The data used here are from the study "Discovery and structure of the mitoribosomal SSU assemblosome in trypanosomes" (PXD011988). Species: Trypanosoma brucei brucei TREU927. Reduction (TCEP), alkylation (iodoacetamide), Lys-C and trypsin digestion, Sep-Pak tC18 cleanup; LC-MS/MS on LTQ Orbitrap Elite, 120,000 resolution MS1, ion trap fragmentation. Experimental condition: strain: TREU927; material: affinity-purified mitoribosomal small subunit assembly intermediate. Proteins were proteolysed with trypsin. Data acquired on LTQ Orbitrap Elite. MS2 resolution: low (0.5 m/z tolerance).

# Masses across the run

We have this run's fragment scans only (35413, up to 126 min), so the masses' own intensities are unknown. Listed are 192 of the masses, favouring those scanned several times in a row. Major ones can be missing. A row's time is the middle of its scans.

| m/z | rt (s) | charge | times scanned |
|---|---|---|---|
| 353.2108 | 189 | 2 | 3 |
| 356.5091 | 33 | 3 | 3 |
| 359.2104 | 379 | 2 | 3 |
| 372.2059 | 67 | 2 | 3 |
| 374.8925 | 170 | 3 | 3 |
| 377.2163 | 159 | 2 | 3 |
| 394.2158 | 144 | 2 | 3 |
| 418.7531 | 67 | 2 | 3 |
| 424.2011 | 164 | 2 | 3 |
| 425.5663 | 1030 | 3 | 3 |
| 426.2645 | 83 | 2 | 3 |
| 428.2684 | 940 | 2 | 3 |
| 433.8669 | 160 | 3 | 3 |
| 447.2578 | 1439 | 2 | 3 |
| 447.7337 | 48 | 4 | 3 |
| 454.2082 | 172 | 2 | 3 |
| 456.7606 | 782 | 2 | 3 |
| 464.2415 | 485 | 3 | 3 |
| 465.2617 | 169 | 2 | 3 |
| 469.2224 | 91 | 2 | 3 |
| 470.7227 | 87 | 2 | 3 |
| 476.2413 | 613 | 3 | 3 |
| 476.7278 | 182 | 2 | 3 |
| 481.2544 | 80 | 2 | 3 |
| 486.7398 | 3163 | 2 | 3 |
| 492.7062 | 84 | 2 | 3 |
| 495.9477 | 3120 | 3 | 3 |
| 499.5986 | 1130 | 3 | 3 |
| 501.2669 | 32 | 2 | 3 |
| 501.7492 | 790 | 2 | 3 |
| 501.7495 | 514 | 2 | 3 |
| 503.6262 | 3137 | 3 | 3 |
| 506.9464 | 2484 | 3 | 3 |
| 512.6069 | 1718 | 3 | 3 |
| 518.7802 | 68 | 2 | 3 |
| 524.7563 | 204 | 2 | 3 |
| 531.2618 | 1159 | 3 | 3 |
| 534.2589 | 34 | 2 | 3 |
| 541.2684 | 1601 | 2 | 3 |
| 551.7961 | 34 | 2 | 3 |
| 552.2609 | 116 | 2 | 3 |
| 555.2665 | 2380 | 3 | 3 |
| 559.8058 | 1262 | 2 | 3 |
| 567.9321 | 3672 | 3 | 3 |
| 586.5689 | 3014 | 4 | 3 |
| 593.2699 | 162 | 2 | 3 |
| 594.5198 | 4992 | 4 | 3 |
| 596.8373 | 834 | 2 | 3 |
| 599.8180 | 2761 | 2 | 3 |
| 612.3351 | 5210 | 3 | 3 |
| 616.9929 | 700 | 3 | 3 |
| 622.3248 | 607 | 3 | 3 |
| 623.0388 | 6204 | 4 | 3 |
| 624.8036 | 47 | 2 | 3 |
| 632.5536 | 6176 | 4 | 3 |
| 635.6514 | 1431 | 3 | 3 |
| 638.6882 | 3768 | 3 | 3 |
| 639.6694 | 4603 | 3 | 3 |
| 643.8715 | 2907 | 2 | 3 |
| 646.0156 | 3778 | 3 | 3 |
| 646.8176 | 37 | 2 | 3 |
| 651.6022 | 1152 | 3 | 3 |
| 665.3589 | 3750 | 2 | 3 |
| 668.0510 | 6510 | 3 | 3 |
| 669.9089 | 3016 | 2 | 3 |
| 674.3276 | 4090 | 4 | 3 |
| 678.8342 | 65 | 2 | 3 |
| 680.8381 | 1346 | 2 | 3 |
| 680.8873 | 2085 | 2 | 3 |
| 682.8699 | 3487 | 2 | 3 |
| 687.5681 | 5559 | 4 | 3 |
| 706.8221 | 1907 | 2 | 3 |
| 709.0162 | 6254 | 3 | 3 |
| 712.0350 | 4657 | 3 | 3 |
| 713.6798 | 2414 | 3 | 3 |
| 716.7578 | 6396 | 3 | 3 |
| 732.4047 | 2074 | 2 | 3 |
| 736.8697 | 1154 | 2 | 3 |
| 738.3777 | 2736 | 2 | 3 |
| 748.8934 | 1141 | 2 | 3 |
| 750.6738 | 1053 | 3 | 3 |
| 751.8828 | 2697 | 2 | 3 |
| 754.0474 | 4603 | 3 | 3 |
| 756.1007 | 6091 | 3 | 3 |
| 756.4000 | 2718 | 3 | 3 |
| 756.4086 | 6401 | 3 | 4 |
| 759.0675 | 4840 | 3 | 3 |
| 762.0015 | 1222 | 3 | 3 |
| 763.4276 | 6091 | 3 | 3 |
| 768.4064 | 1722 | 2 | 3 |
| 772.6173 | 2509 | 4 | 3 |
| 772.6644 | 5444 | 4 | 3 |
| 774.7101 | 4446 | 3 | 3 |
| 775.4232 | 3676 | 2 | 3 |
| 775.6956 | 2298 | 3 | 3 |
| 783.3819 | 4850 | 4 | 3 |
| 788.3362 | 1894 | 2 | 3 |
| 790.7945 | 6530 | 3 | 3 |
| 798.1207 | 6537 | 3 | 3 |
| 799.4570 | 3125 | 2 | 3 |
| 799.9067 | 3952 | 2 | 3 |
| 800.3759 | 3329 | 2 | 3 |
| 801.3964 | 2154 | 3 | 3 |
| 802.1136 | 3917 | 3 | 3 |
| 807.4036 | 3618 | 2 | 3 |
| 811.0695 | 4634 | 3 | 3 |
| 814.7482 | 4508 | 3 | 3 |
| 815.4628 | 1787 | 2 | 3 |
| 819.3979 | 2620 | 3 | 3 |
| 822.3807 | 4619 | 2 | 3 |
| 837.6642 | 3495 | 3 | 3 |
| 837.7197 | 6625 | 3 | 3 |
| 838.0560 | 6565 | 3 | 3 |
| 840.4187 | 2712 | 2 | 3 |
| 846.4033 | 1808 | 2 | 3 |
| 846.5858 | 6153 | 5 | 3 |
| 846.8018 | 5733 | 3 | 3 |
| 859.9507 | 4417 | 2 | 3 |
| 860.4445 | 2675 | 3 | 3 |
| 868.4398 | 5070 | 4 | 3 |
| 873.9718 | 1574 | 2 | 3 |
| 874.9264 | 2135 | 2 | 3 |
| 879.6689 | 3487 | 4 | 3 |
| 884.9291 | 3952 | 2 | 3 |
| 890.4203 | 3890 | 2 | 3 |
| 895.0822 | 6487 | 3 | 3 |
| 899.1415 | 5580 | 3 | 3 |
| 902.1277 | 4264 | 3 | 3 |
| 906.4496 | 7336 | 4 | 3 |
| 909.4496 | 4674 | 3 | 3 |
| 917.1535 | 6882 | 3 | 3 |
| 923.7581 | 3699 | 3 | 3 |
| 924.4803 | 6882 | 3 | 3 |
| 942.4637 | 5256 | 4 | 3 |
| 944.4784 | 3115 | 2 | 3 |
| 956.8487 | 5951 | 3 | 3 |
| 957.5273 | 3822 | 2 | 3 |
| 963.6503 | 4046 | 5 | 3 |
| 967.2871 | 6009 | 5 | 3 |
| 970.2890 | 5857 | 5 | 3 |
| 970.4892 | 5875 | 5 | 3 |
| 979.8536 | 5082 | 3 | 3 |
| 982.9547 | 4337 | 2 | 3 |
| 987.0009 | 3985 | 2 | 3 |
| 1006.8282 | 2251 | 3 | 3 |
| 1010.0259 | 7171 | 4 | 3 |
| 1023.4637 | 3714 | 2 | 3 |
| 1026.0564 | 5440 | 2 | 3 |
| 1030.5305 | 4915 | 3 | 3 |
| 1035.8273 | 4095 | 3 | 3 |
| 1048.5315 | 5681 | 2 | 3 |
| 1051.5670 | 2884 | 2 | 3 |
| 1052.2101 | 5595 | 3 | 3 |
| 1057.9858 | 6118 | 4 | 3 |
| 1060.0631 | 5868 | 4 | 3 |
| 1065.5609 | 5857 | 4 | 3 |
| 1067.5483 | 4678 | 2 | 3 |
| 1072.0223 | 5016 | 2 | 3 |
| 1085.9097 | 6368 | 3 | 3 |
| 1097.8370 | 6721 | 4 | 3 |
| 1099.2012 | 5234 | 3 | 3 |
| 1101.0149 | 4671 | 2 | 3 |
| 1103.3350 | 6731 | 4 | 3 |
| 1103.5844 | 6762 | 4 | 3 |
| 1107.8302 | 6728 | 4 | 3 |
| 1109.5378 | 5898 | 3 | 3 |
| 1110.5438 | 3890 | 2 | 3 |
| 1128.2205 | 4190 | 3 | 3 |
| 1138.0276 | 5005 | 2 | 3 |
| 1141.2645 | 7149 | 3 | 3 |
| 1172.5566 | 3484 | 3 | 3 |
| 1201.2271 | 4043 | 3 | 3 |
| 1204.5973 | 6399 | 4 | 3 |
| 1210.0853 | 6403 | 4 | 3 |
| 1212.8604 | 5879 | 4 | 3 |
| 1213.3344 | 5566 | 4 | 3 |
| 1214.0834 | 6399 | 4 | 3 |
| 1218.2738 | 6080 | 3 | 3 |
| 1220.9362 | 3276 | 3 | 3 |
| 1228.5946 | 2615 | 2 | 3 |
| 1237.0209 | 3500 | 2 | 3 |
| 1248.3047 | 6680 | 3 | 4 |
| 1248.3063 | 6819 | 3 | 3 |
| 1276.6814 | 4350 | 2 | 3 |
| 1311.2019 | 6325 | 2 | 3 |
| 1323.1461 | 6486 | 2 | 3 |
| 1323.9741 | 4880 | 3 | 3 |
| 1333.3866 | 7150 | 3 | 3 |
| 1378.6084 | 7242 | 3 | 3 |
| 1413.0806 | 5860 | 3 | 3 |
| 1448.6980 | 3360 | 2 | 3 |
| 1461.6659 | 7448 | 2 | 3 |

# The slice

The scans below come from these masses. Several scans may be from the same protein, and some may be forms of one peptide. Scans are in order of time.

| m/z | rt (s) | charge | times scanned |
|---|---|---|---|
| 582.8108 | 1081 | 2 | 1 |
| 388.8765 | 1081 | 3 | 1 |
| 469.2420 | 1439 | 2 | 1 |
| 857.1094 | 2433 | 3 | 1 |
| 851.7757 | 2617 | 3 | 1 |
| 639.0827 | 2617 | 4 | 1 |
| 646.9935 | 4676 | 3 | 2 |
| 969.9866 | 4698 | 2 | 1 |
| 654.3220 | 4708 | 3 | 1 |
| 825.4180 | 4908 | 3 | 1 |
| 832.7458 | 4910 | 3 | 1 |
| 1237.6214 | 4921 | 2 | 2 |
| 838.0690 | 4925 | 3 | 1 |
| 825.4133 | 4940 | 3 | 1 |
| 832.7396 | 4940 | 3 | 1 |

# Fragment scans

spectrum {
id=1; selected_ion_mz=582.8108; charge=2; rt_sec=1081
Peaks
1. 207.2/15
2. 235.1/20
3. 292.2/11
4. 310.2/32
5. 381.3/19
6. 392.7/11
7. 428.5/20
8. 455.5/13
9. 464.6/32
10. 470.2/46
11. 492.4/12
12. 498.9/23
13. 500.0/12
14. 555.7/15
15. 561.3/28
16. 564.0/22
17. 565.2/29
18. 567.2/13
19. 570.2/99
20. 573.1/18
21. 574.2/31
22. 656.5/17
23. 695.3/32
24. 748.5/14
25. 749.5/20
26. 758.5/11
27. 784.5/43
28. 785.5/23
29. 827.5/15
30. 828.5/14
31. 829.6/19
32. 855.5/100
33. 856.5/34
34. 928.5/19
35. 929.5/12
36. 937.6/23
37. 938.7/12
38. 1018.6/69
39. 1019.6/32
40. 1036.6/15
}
Labelled peaks:
310.2 y2+ +YK
381.3 y3+ +A
695.3 y5+ +WQ
937.6 y7+ +LE
470.2 b4+
656.5 b5+ +W
784.5 b6+ +Q
855.5 b7+ +A
428.5 b7++
1018.6 b8+ +Y
292.2 y2-H2O+
827.5 a7+
574.2 parent-H2O++
785.5 b6+ isotope
856.5 b7+ isotope
938.7 y7+ isotope
1019.6 b8+ isotope
Best candidate: ARLEWQAYK
Conf.: 99%
Protein: Uncharacterized protein (Tb08.28L1.130, Q57YZ6)

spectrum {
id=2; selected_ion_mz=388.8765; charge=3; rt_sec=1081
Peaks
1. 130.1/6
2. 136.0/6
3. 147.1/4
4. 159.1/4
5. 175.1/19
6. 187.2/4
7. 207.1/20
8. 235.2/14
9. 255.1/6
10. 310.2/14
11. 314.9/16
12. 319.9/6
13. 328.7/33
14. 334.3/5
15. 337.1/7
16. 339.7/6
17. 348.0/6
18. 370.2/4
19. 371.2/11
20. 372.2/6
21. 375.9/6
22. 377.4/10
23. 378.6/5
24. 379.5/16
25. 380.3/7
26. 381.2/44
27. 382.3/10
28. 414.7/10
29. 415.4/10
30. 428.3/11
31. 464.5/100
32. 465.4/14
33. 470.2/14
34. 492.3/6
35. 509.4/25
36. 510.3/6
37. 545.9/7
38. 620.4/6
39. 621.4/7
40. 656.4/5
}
Same neutral mass as scan 1, at another charge and at about the same time. Recurring here: that scan's b4+, b5+, b7++, y2+ and y3+.
Labelled peaks:
147.1 y1+ +K
310.2 y2+ +Y
381.2 y3+ +A
509.4 y4+ +Q
255.1 y4++
470.2 b4+
656.4 b5+ +W
328.7 b5++
428.3 b7++ +QA
130.1 y1-NH3+
136.0 Imm-Y
159.1 Imm-W
382.3 y3+ isotope
510.3 y4+ isotope
Best candidate: ARLEWQAYK
Conf.: 99%
Protein: Uncharacterized protein (Tb08.28L1.130, Q57YZ6)

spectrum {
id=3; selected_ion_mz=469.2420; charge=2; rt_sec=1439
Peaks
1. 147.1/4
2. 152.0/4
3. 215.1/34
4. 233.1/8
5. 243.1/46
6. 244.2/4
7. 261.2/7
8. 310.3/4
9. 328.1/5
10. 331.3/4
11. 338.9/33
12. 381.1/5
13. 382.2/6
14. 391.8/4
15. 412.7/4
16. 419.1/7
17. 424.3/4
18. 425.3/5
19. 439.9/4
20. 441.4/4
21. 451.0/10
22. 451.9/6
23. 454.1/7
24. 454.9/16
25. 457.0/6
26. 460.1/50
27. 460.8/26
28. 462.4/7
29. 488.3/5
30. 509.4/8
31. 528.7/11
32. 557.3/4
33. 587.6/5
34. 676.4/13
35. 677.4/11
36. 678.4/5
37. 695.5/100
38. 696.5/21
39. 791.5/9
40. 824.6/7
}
Relative to scan 1, the neutral mass is about 227.14 Da lighter. Shared peaks include scan 1's y2+ and y5+. Shifted by that mass: scan 1's b4+ to 243.1 (b2+ here), b6+ to 557.3 (b4+ here), b8+ to 791.5 (b6+ here).
Labelled peaks:
147.1 y1+ +K
310.3 y2+ +Y
509.4 y4+ +QA
695.5 y5+ +W
243.1 b2+ +LE
557.3 b4+ +WQ
791.5 b6+ +AY
215.1 a2+
460.1 parent-H2O++
696.5 y5+ isotope
Best candidate: LEWQAYK
Conf.: 99%
Protein: Uncharacterized protein (Tb08.28L1.130, Q57YZ6)

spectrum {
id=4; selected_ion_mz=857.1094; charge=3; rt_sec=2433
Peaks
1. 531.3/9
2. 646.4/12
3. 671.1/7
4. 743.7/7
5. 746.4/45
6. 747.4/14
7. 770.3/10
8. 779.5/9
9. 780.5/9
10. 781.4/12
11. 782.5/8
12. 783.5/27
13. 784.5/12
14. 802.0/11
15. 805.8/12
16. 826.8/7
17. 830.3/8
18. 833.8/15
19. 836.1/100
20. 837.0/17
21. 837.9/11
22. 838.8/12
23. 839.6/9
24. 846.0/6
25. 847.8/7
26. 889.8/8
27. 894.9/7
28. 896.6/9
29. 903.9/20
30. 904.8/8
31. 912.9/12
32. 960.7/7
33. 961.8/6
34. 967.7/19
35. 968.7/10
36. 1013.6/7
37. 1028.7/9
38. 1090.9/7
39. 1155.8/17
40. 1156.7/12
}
Labelled peaks:
531.3 y5+
646.4 y6+ +D
783.5 y7+ +H
896.6 y8+ +L
967.7 y9+ +A
1090.9 y20++
1013.6 b9+
671.1 b12++ +PET
802.0 b14++ +YV
743.7 b13-H2O++
784.5 y7+ isotope
968.7 y9+ isotope
Best candidate: M[+15.9949]LESGIRPLPETYVALHDATSPR
Conf.: 90%
Protein: Uncharacterized protein (Tb08.28L1.130, Q57YZ6)

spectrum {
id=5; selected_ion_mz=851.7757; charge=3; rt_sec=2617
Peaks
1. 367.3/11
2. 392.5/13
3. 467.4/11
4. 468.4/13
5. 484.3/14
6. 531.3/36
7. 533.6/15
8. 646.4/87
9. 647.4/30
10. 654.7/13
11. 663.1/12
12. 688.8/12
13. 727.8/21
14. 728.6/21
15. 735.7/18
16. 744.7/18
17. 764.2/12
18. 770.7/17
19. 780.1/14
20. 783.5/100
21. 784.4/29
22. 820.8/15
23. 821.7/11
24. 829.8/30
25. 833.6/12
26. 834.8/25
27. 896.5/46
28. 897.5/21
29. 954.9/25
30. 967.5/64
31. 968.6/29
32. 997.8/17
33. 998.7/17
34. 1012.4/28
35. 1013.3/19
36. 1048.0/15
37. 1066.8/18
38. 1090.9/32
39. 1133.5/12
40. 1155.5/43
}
Compared with scan 4, the neutral mass is about 16.00 Da lighter. Recurring here: that scan's y5+, y6+, y7+, y8+, y9+ and y20++. Shifted by that mass, divided by the ion's charge: scan 4's b12++ to 663.1.
Labelled peaks:
531.3 y5+
646.4 y6+ +D
783.5 y7+ +H
392.5 y7++
896.5 y8+ +L
967.5 y9+ +A
484.3 y9++
1090.9 y20++
727.8 y20+++
1155.5 y21++ +E
663.1 b12++
744.7 b13++ +Y
829.8 b15++ +VA
954.9 b17++ +LH
1012.4 b18++ +D
735.7 b13-H2O++
647.4 y6+ isotope
784.4 y7+ isotope
897.5 y8+ isotope
968.6 y9+ isotope
Best candidate: MLESGIRPLPETYVALHDATSPR
Conf.: 99%
Protein: Uncharacterized protein (Tb08.28L1.130, Q57YZ6)

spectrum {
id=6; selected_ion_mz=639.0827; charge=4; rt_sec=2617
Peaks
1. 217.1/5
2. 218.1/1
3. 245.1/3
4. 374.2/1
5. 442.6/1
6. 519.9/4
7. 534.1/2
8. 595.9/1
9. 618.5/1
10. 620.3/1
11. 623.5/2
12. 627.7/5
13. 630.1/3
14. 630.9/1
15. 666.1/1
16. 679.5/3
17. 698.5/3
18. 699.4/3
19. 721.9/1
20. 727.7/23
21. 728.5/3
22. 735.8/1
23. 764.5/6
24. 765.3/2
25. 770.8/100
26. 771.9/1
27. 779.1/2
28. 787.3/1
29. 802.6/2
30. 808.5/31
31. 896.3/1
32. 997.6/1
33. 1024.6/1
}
Labelled peaks:
779.1 y14++
519.9 y14+++
679.5 y18+++
727.7 y20+++ +SG
770.8 y21+++ +E
808.5 y22+++ +L
245.1 b2+ +ML
217.1 a2+
Best candidate: MLESGIRPLPETYVALHDATSPR
Conf.: 99%
Protein: Uncharacterized protein (Tb08.28L1.130, Q57YZ6)

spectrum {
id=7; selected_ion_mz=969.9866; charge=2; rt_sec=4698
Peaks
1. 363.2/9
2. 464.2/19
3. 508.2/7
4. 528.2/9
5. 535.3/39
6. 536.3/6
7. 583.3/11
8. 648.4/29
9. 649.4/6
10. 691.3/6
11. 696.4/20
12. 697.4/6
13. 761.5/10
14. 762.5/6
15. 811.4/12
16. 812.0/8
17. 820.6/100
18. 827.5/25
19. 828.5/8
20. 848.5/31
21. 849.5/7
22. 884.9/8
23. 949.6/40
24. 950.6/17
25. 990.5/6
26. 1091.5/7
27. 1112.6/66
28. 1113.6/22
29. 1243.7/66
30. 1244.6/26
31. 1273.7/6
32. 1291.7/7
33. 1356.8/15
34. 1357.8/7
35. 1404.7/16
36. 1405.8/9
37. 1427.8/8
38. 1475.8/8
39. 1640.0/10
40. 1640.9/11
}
Labelled peaks:
363.2 y3+ +MGR
464.2 y4+ +T
535.3 y5+ +A
648.4 y6+ +I
761.5 y7+ +L
848.5 y8+ +S
949.6 y9+ +T
1112.6 y10+ +Y
1243.7 y11+ +M
1356.8 y12+ +L
1427.8 y13+ +A
1640.0 y15+ +PD
820.6 y15++
884.9 y16++ +E
583.3 b6+
696.4 b7+ +L
827.5 b8+ +M
990.5 b9+ +Y
1091.5 b10+ +T
1291.7 b12+ +SL
1404.7 b13+ +I
1475.8 b14+ +A
811.4 y15-H2O++
1273.7 b12-H2O+
536.3 y5+ isotope
649.4 y6+ isotope
697.4 b7+ isotope
762.5 y7+ isotope
828.5 b8+ isotope
849.5 y8+ isotope
950.6 y9+ isotope
1113.6 y10+ isotope
1244.6 y11+ isotope
1357.8 y12+ isotope
1405.8 b13+ isotope
1640.9 y15+ isotope
Best candidate: GIEPDALMYTSLIATMGR
Conf.: 99%
Protein: Uncharacterized protein (Tb08.28L1.130, Q57YZ6)

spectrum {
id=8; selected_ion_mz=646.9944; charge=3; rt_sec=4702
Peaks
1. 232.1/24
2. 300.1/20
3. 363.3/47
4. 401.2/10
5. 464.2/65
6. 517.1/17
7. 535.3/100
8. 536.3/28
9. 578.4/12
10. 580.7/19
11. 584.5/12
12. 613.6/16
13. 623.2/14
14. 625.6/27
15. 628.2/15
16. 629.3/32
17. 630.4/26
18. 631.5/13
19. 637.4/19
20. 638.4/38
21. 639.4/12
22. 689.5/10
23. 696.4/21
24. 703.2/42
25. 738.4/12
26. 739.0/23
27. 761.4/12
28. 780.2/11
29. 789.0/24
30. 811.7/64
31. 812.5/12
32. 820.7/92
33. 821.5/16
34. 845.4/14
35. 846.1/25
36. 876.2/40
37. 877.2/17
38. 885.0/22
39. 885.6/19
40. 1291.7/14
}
The same neutral mass as scan 7, at another charge and at about the same time. Shared peaks include that scan's b7+, b12+, y3+, y4+, y5+, y7+, y15++ and y16++.
Labelled peaks:
232.1 y2+ +GR
363.3 y3+ +M
464.2 y4+ +T
535.3 y5+ +A
761.4 y7+ +LI
820.7 y15++
885.0 y16++ +E
300.1 b3+ +GIE
696.4 b7+
1291.7 b12+
703.2 b13++ +I
738.4 b14++ +A
789.0 b15++ +T
876.2 y16-H2O++
580.7 b11-H2O++
637.4 b12-H2O++
780.2 b15-H2O++
845.4 b16-H2O++
536.3 y5+ isotope
Best candidate: GIEPDALMYTSLIATMGR
Conf.: 99%
Protein: Uncharacterized protein (Tb08.28L1.130, Q57YZ6)

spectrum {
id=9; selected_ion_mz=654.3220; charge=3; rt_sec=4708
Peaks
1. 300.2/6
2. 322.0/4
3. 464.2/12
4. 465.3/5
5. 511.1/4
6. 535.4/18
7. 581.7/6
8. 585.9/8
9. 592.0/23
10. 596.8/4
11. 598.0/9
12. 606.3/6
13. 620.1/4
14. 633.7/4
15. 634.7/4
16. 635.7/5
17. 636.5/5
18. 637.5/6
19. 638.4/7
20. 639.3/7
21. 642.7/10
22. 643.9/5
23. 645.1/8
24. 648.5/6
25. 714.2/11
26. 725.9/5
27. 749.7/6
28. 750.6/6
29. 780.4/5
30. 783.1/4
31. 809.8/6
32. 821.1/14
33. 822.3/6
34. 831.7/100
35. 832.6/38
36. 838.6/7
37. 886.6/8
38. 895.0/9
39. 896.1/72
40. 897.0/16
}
Labelled peaks:
464.2 y4+
535.4 y5+ +A
783.1 y14++
831.7 y15++ +P
896.1 y16++ +E
300.2 b3+ +GIE
592.0 b11-H2O++
714.2 b13++ or y13++
Best candidate: GIEPDALMYTSLIATMGR plus a sodium ion in place of a proton (+21.982 Da), site not determined
Conf.: 40%
Runners-up: anything else, probability 60%
Protein: Uncharacterized protein (Tb08.28L1.130, Q57YZ6), if the peptide is right

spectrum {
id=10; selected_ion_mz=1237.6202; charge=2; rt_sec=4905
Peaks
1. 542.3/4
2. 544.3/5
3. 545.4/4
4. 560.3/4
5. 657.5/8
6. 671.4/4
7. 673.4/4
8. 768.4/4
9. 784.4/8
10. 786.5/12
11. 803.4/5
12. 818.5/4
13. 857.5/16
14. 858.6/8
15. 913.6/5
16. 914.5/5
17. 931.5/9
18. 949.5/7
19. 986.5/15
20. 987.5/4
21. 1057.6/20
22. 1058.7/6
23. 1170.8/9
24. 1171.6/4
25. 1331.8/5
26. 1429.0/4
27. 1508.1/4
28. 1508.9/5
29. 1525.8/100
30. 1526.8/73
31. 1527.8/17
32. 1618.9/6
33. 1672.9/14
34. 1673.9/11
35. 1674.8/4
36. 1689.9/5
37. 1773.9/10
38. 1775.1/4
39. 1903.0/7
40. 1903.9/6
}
Labelled peaks:
657.5 y5+
786.5 y6+ +E
857.5 y7+ +A
986.5 y8+ +E
1057.6 y9+ +A
1170.8 y10+ +L
1525.8 y13+ +PEE
1672.9 y14+ +F
1773.9 y15+ +T
1903.0 y16+ +E
949.5 b8+
768.4 y6-H2O+
1508.9 y13-NH3+
784.4 b7-H2O+
931.5 b8-H2O+
673.4 a6+
858.6 y7+ isotope
987.5 y8+ isotope
1058.7 y9+ isotope
1171.6 y10+ isotope
1526.8 y13+ isotope
1673.9 y14+ isotope
1775.1 y15+ isotope
1903.9 y16+ isotope
Best candidate: IEESLETFPEELAEAELQLQR
Conf.: 99%
Protein: Uncharacterized protein (Tb08.28L1.130, Q57YZ6)

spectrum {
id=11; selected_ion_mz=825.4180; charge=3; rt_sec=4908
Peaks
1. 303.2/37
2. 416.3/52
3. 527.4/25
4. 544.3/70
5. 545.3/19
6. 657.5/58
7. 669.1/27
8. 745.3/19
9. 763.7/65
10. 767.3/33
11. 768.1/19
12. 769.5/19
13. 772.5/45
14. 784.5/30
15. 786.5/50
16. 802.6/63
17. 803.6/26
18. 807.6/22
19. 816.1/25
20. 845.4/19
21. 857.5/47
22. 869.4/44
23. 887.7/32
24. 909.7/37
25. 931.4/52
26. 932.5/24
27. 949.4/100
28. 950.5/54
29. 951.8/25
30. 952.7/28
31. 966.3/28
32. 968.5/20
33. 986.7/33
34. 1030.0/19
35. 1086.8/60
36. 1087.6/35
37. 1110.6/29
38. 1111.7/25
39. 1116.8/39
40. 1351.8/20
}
Same neutral mass as scan 10, at another charge and at about the same time. Recurring here: scan 10's b8+, y5+, y6+, y7+ and y8+.
Labelled peaks:
303.2 y2+ +QR
416.3 y3+ +L
544.3 y4+ +Q
657.5 y5+ +L
786.5 y6+ +E
857.5 y7+ +A
986.7 y8+ +E
763.7 y13++
887.7 y15++ +TF
951.8 y16++ +E
1116.8 y19++ +ESL
802.6 b7+
949.4 b8+ +F
745.3 b13++
845.4 b15++ +EA
909.7 b16++ +E
966.3 b17++ +L
1030.0 b18++ +Q
1086.8 b19++ +L
527.4 y4-NH3+
769.5 y6-NH3+
968.5 y8-H2O+
784.5 b7-H2O+
931.4 b8-H2O+
545.3 y4+ isotope
803.6 b7+ isotope
932.5 b8-H2O+ isotope
950.5 b8+ isotope
Best candidate: IEESLETFPEELAEAELQLQR
Conf.: 99%
Protein: Uncharacterized protein (Tb08.28L1.130, Q57YZ6)

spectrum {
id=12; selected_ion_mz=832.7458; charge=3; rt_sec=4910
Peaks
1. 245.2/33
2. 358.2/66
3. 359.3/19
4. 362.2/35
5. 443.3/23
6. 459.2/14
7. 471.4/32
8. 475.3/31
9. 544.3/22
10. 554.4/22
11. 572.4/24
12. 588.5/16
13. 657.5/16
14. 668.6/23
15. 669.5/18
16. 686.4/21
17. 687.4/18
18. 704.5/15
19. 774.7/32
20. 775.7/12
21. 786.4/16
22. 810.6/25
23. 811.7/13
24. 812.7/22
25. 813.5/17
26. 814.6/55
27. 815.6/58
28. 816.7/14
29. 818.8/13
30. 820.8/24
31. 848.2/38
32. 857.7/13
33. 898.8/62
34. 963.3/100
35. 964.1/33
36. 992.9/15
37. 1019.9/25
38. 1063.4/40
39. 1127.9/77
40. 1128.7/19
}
Relative to scan 11, this peptide measures about 21.98 Da heavier. Recurring here: scan 11's y4+, y5+, y6+ and y7+. Shifted by that mass, divided by the ion's charge: that scan's y13++ to 774.7, y15++ to 898.8, y16++ to 963.3, y19++ to 1127.9.
Labelled peaks:
544.3 y4+
657.5 y5+ +L
786.4 y6+ +E
857.7 y7+ +A
774.7 y13++
848.2 y14++ +F
898.8 y15++ +T
963.3 y16++ +E
1019.9 y17++ +L
1063.4 y18++ +S
1127.9 y19++ +E
459.2 b4+
572.4 b5+ +L
588.5 b10++
820.8 b14++
554.4 b5-H2O+
Best candidate: IEESLETFPEELAEAELQLQR with a sodium ion in place of a proton (+21.982 Da) (unlocalised)
Conf.: 90%
Protein: Uncharacterized protein (Tb08.28L1.130, Q57YZ6)

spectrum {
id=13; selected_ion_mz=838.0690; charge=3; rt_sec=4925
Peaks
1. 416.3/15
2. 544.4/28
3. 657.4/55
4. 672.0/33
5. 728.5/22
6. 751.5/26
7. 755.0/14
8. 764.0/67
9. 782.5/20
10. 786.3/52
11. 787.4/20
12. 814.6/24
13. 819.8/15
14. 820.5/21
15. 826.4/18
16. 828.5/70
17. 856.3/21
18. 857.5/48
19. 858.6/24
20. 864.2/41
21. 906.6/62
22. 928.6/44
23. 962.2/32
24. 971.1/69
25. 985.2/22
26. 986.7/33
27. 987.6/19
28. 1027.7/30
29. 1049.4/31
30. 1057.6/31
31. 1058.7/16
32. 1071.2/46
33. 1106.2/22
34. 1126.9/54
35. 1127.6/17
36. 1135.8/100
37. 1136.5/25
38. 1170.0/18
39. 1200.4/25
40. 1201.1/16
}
Labelled peaks: no assignments
Best candidate: unidentified

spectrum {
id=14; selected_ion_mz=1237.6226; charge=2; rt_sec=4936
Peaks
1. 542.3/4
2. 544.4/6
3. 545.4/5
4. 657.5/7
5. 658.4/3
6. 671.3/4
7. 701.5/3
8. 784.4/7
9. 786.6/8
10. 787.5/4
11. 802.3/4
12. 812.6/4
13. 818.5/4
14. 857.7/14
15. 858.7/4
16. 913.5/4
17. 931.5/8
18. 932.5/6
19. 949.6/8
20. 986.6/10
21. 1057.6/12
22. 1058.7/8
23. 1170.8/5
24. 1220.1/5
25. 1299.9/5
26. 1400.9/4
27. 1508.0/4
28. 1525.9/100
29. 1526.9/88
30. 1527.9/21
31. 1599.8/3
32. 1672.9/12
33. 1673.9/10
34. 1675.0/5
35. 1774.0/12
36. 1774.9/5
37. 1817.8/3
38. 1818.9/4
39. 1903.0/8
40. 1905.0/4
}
The same neutral mass as scan 11, at another charge and at about the same time. The peaks in common include scan 11's b7+, b8+, y5+, y6+, y7+ and y8+.
Labelled peaks:
657.5 y5+
786.6 y6+ +E
857.7 y7+ +A
986.6 y8+ +E
1057.6 y9+ +A
1170.8 y10+ +L
1299.9 y11+ +E
1525.9 y13+ +PE
1672.9 y14+ +F
1774.0 y15+ +T
1903.0 y16+ +E
701.5 b6+
802.3 b7+ +T
949.6 b8+ +F
1817.8 b16+
1508.0 y13-H2O+
784.4 b7-H2O+
931.5 b8-H2O+
1599.8 b14-H2O+
658.4 y5+ isotope
787.5 y6+ isotope
858.7 y7+ isotope
1058.7 y9+ isotope
1526.9 y13+ isotope
1673.9 y14+ isotope
1774.9 y15+ isotope
1818.9 b16+ isotope
Best candidate: IEESLETFPEELAEAELQLQR
Conf.: 99%
Protein: Uncharacterized protein (Tb08.28L1.130, Q57YZ6)

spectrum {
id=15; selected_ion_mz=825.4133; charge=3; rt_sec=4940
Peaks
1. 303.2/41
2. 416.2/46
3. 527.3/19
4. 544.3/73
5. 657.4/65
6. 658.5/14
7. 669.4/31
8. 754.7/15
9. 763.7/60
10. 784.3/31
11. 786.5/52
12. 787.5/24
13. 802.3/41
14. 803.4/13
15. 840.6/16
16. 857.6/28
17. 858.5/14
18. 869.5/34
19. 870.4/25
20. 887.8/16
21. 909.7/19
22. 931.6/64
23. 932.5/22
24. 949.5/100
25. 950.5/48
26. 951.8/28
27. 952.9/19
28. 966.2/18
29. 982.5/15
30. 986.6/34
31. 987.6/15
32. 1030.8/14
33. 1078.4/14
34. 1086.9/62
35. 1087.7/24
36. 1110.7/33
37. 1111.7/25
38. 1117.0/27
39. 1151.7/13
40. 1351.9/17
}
The same neutral mass as scan 10, at another charge. Recurring here: that scan's b8+, y5+, y6+, y7+ and y8+.
Labelled peaks:
303.2 y2+ +QR
416.2 y3+ +L
544.3 y4+ +Q
657.4 y5+ +L
786.5 y6+ +E
857.6 y7+ +A
986.6 y8+ +E
763.7 y13++
887.8 y15++ +TF
951.8 y16++ +E
1117.0 y19++ +ESL
802.3 b7+
949.5 b8+ +F
909.7 b16++
966.2 b17++ +L
1086.9 b19++ +QL
527.3 y4-NH3+
784.3 b7-H2O+
931.6 b8-H2O+
658.5 y5+ isotope
787.5 y6+ isotope
803.4 b7+ isotope
858.5 y7+ isotope
932.5 b8-H2O+ isotope
950.5 b8+ isotope
987.6 y8+ isotope
Best candidate: IEESLETFPEELAEAELQLQR
Conf.: 99%
Protein: Uncharacterized protein (Tb08.28L1.130, Q57YZ6)

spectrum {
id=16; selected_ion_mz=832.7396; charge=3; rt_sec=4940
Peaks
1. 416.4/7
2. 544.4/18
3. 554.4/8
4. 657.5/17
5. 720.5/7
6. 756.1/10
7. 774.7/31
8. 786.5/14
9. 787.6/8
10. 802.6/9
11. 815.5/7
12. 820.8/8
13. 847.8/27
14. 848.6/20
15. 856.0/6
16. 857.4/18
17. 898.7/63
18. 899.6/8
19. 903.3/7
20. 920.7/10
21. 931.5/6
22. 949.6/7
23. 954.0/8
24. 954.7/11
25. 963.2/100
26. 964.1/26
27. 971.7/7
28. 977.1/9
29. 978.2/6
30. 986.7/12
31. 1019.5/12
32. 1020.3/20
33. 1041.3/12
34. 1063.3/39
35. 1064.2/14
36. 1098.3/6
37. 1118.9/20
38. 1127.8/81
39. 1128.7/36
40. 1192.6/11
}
Same precursor as scan 12. Recurring here: scan 12's y6+, y7+, y13++, y15++, y16++, y17++, y18++ and y19++.
Labelled peaks:
416.4 y3+ +LQR
544.4 y4+ +Q
657.5 y5+ +L
786.5 y6+ +E
857.4 y7+ +A
986.7 y8+ +E
774.7 y13++
898.7 y15++ +TF
963.2 y16++ +E
1019.5 y17++ +L
1063.3 y18++ +S
1127.8 y19++ +E
802.6 b7+
949.6 b8+ +F
720.5 b12++
756.1 b13++ +A
820.8 b14++ +E
856.0 b15++ +A
920.7 b16++ +E
977.1 b17++ +L
1041.3 b18++ +Q
954.0 y16-H2O++
554.4 b5-H2O+
931.5 b8-H2O+
787.6 y6+ isotope
Best candidate: IEESLETFPEELAEAELQLQR with a sodium ion in place of a proton (+21.982 Da); the site is not settled
Conf.: 90%
Protein: Uncharacterized protein (Tb08.28L1.130, Q57YZ6)

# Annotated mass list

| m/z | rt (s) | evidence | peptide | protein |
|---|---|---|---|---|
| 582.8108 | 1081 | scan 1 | ARLEWQAYK | Tb08.28L1.130 |
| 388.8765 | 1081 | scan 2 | ARLEWQAYK | Tb08.28L1.130 |
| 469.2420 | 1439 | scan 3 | LEWQAYK | Tb08.28L1.130 |
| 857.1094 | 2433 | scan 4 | M[+15.9949]LESGIRPLPETYVALHDATSPR | Tb08.28L1.130 |
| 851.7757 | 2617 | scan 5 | MLESGIRPLPETYVALHDATSPR | Tb08.28L1.130 |
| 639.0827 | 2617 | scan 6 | MLESGIRPLPETYVALHDATSPR | Tb08.28L1.130 |
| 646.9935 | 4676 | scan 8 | GIEPDALMYTSLIATMGR | Tb08.28L1.130 |
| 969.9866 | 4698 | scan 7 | GIEPDALMYTSLIATMGR | Tb08.28L1.130 |
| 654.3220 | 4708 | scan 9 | GIEPDALMYTSLIATMGR, carrying a sodium ion in place of a proton (+21.982 Da) at an undetermined site (only a guess) | Tb08.28L1.130, if the peptide is right |
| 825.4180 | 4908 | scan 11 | IEESLETFPEELAEAELQLQR | Tb08.28L1.130 |
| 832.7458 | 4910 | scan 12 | IEESLETFPEELAEAELQLQR and a sodium ion in place of a proton (+21.982 Da), position not fixed by the fragments | Tb08.28L1.130 |
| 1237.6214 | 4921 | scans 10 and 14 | IEESLETFPEELAEAELQLQR | Tb08.28L1.130 |
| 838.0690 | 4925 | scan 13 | unassigned | - |
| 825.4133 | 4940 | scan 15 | IEESLETFPEELAEAELQLQR | Tb08.28L1.130 |
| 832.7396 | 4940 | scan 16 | IEESLETFPEELAEAELQLQR, carrying a sodium ion in place of a proton (+21.982 Da) at an undetermined site | Tb08.28L1.130 |

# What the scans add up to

- Scans 1, 2, 3, 4, 5, 6, 7, 8, 10, 11, 12, 14, 15 and 16: 5 peptides of Uncharacterized protein (Tb08.28L1.130, Q57YZ6). These scans cover residues 95-121, 126-148 and 160-180 of its 796 residues. Scan 9 may belong here too.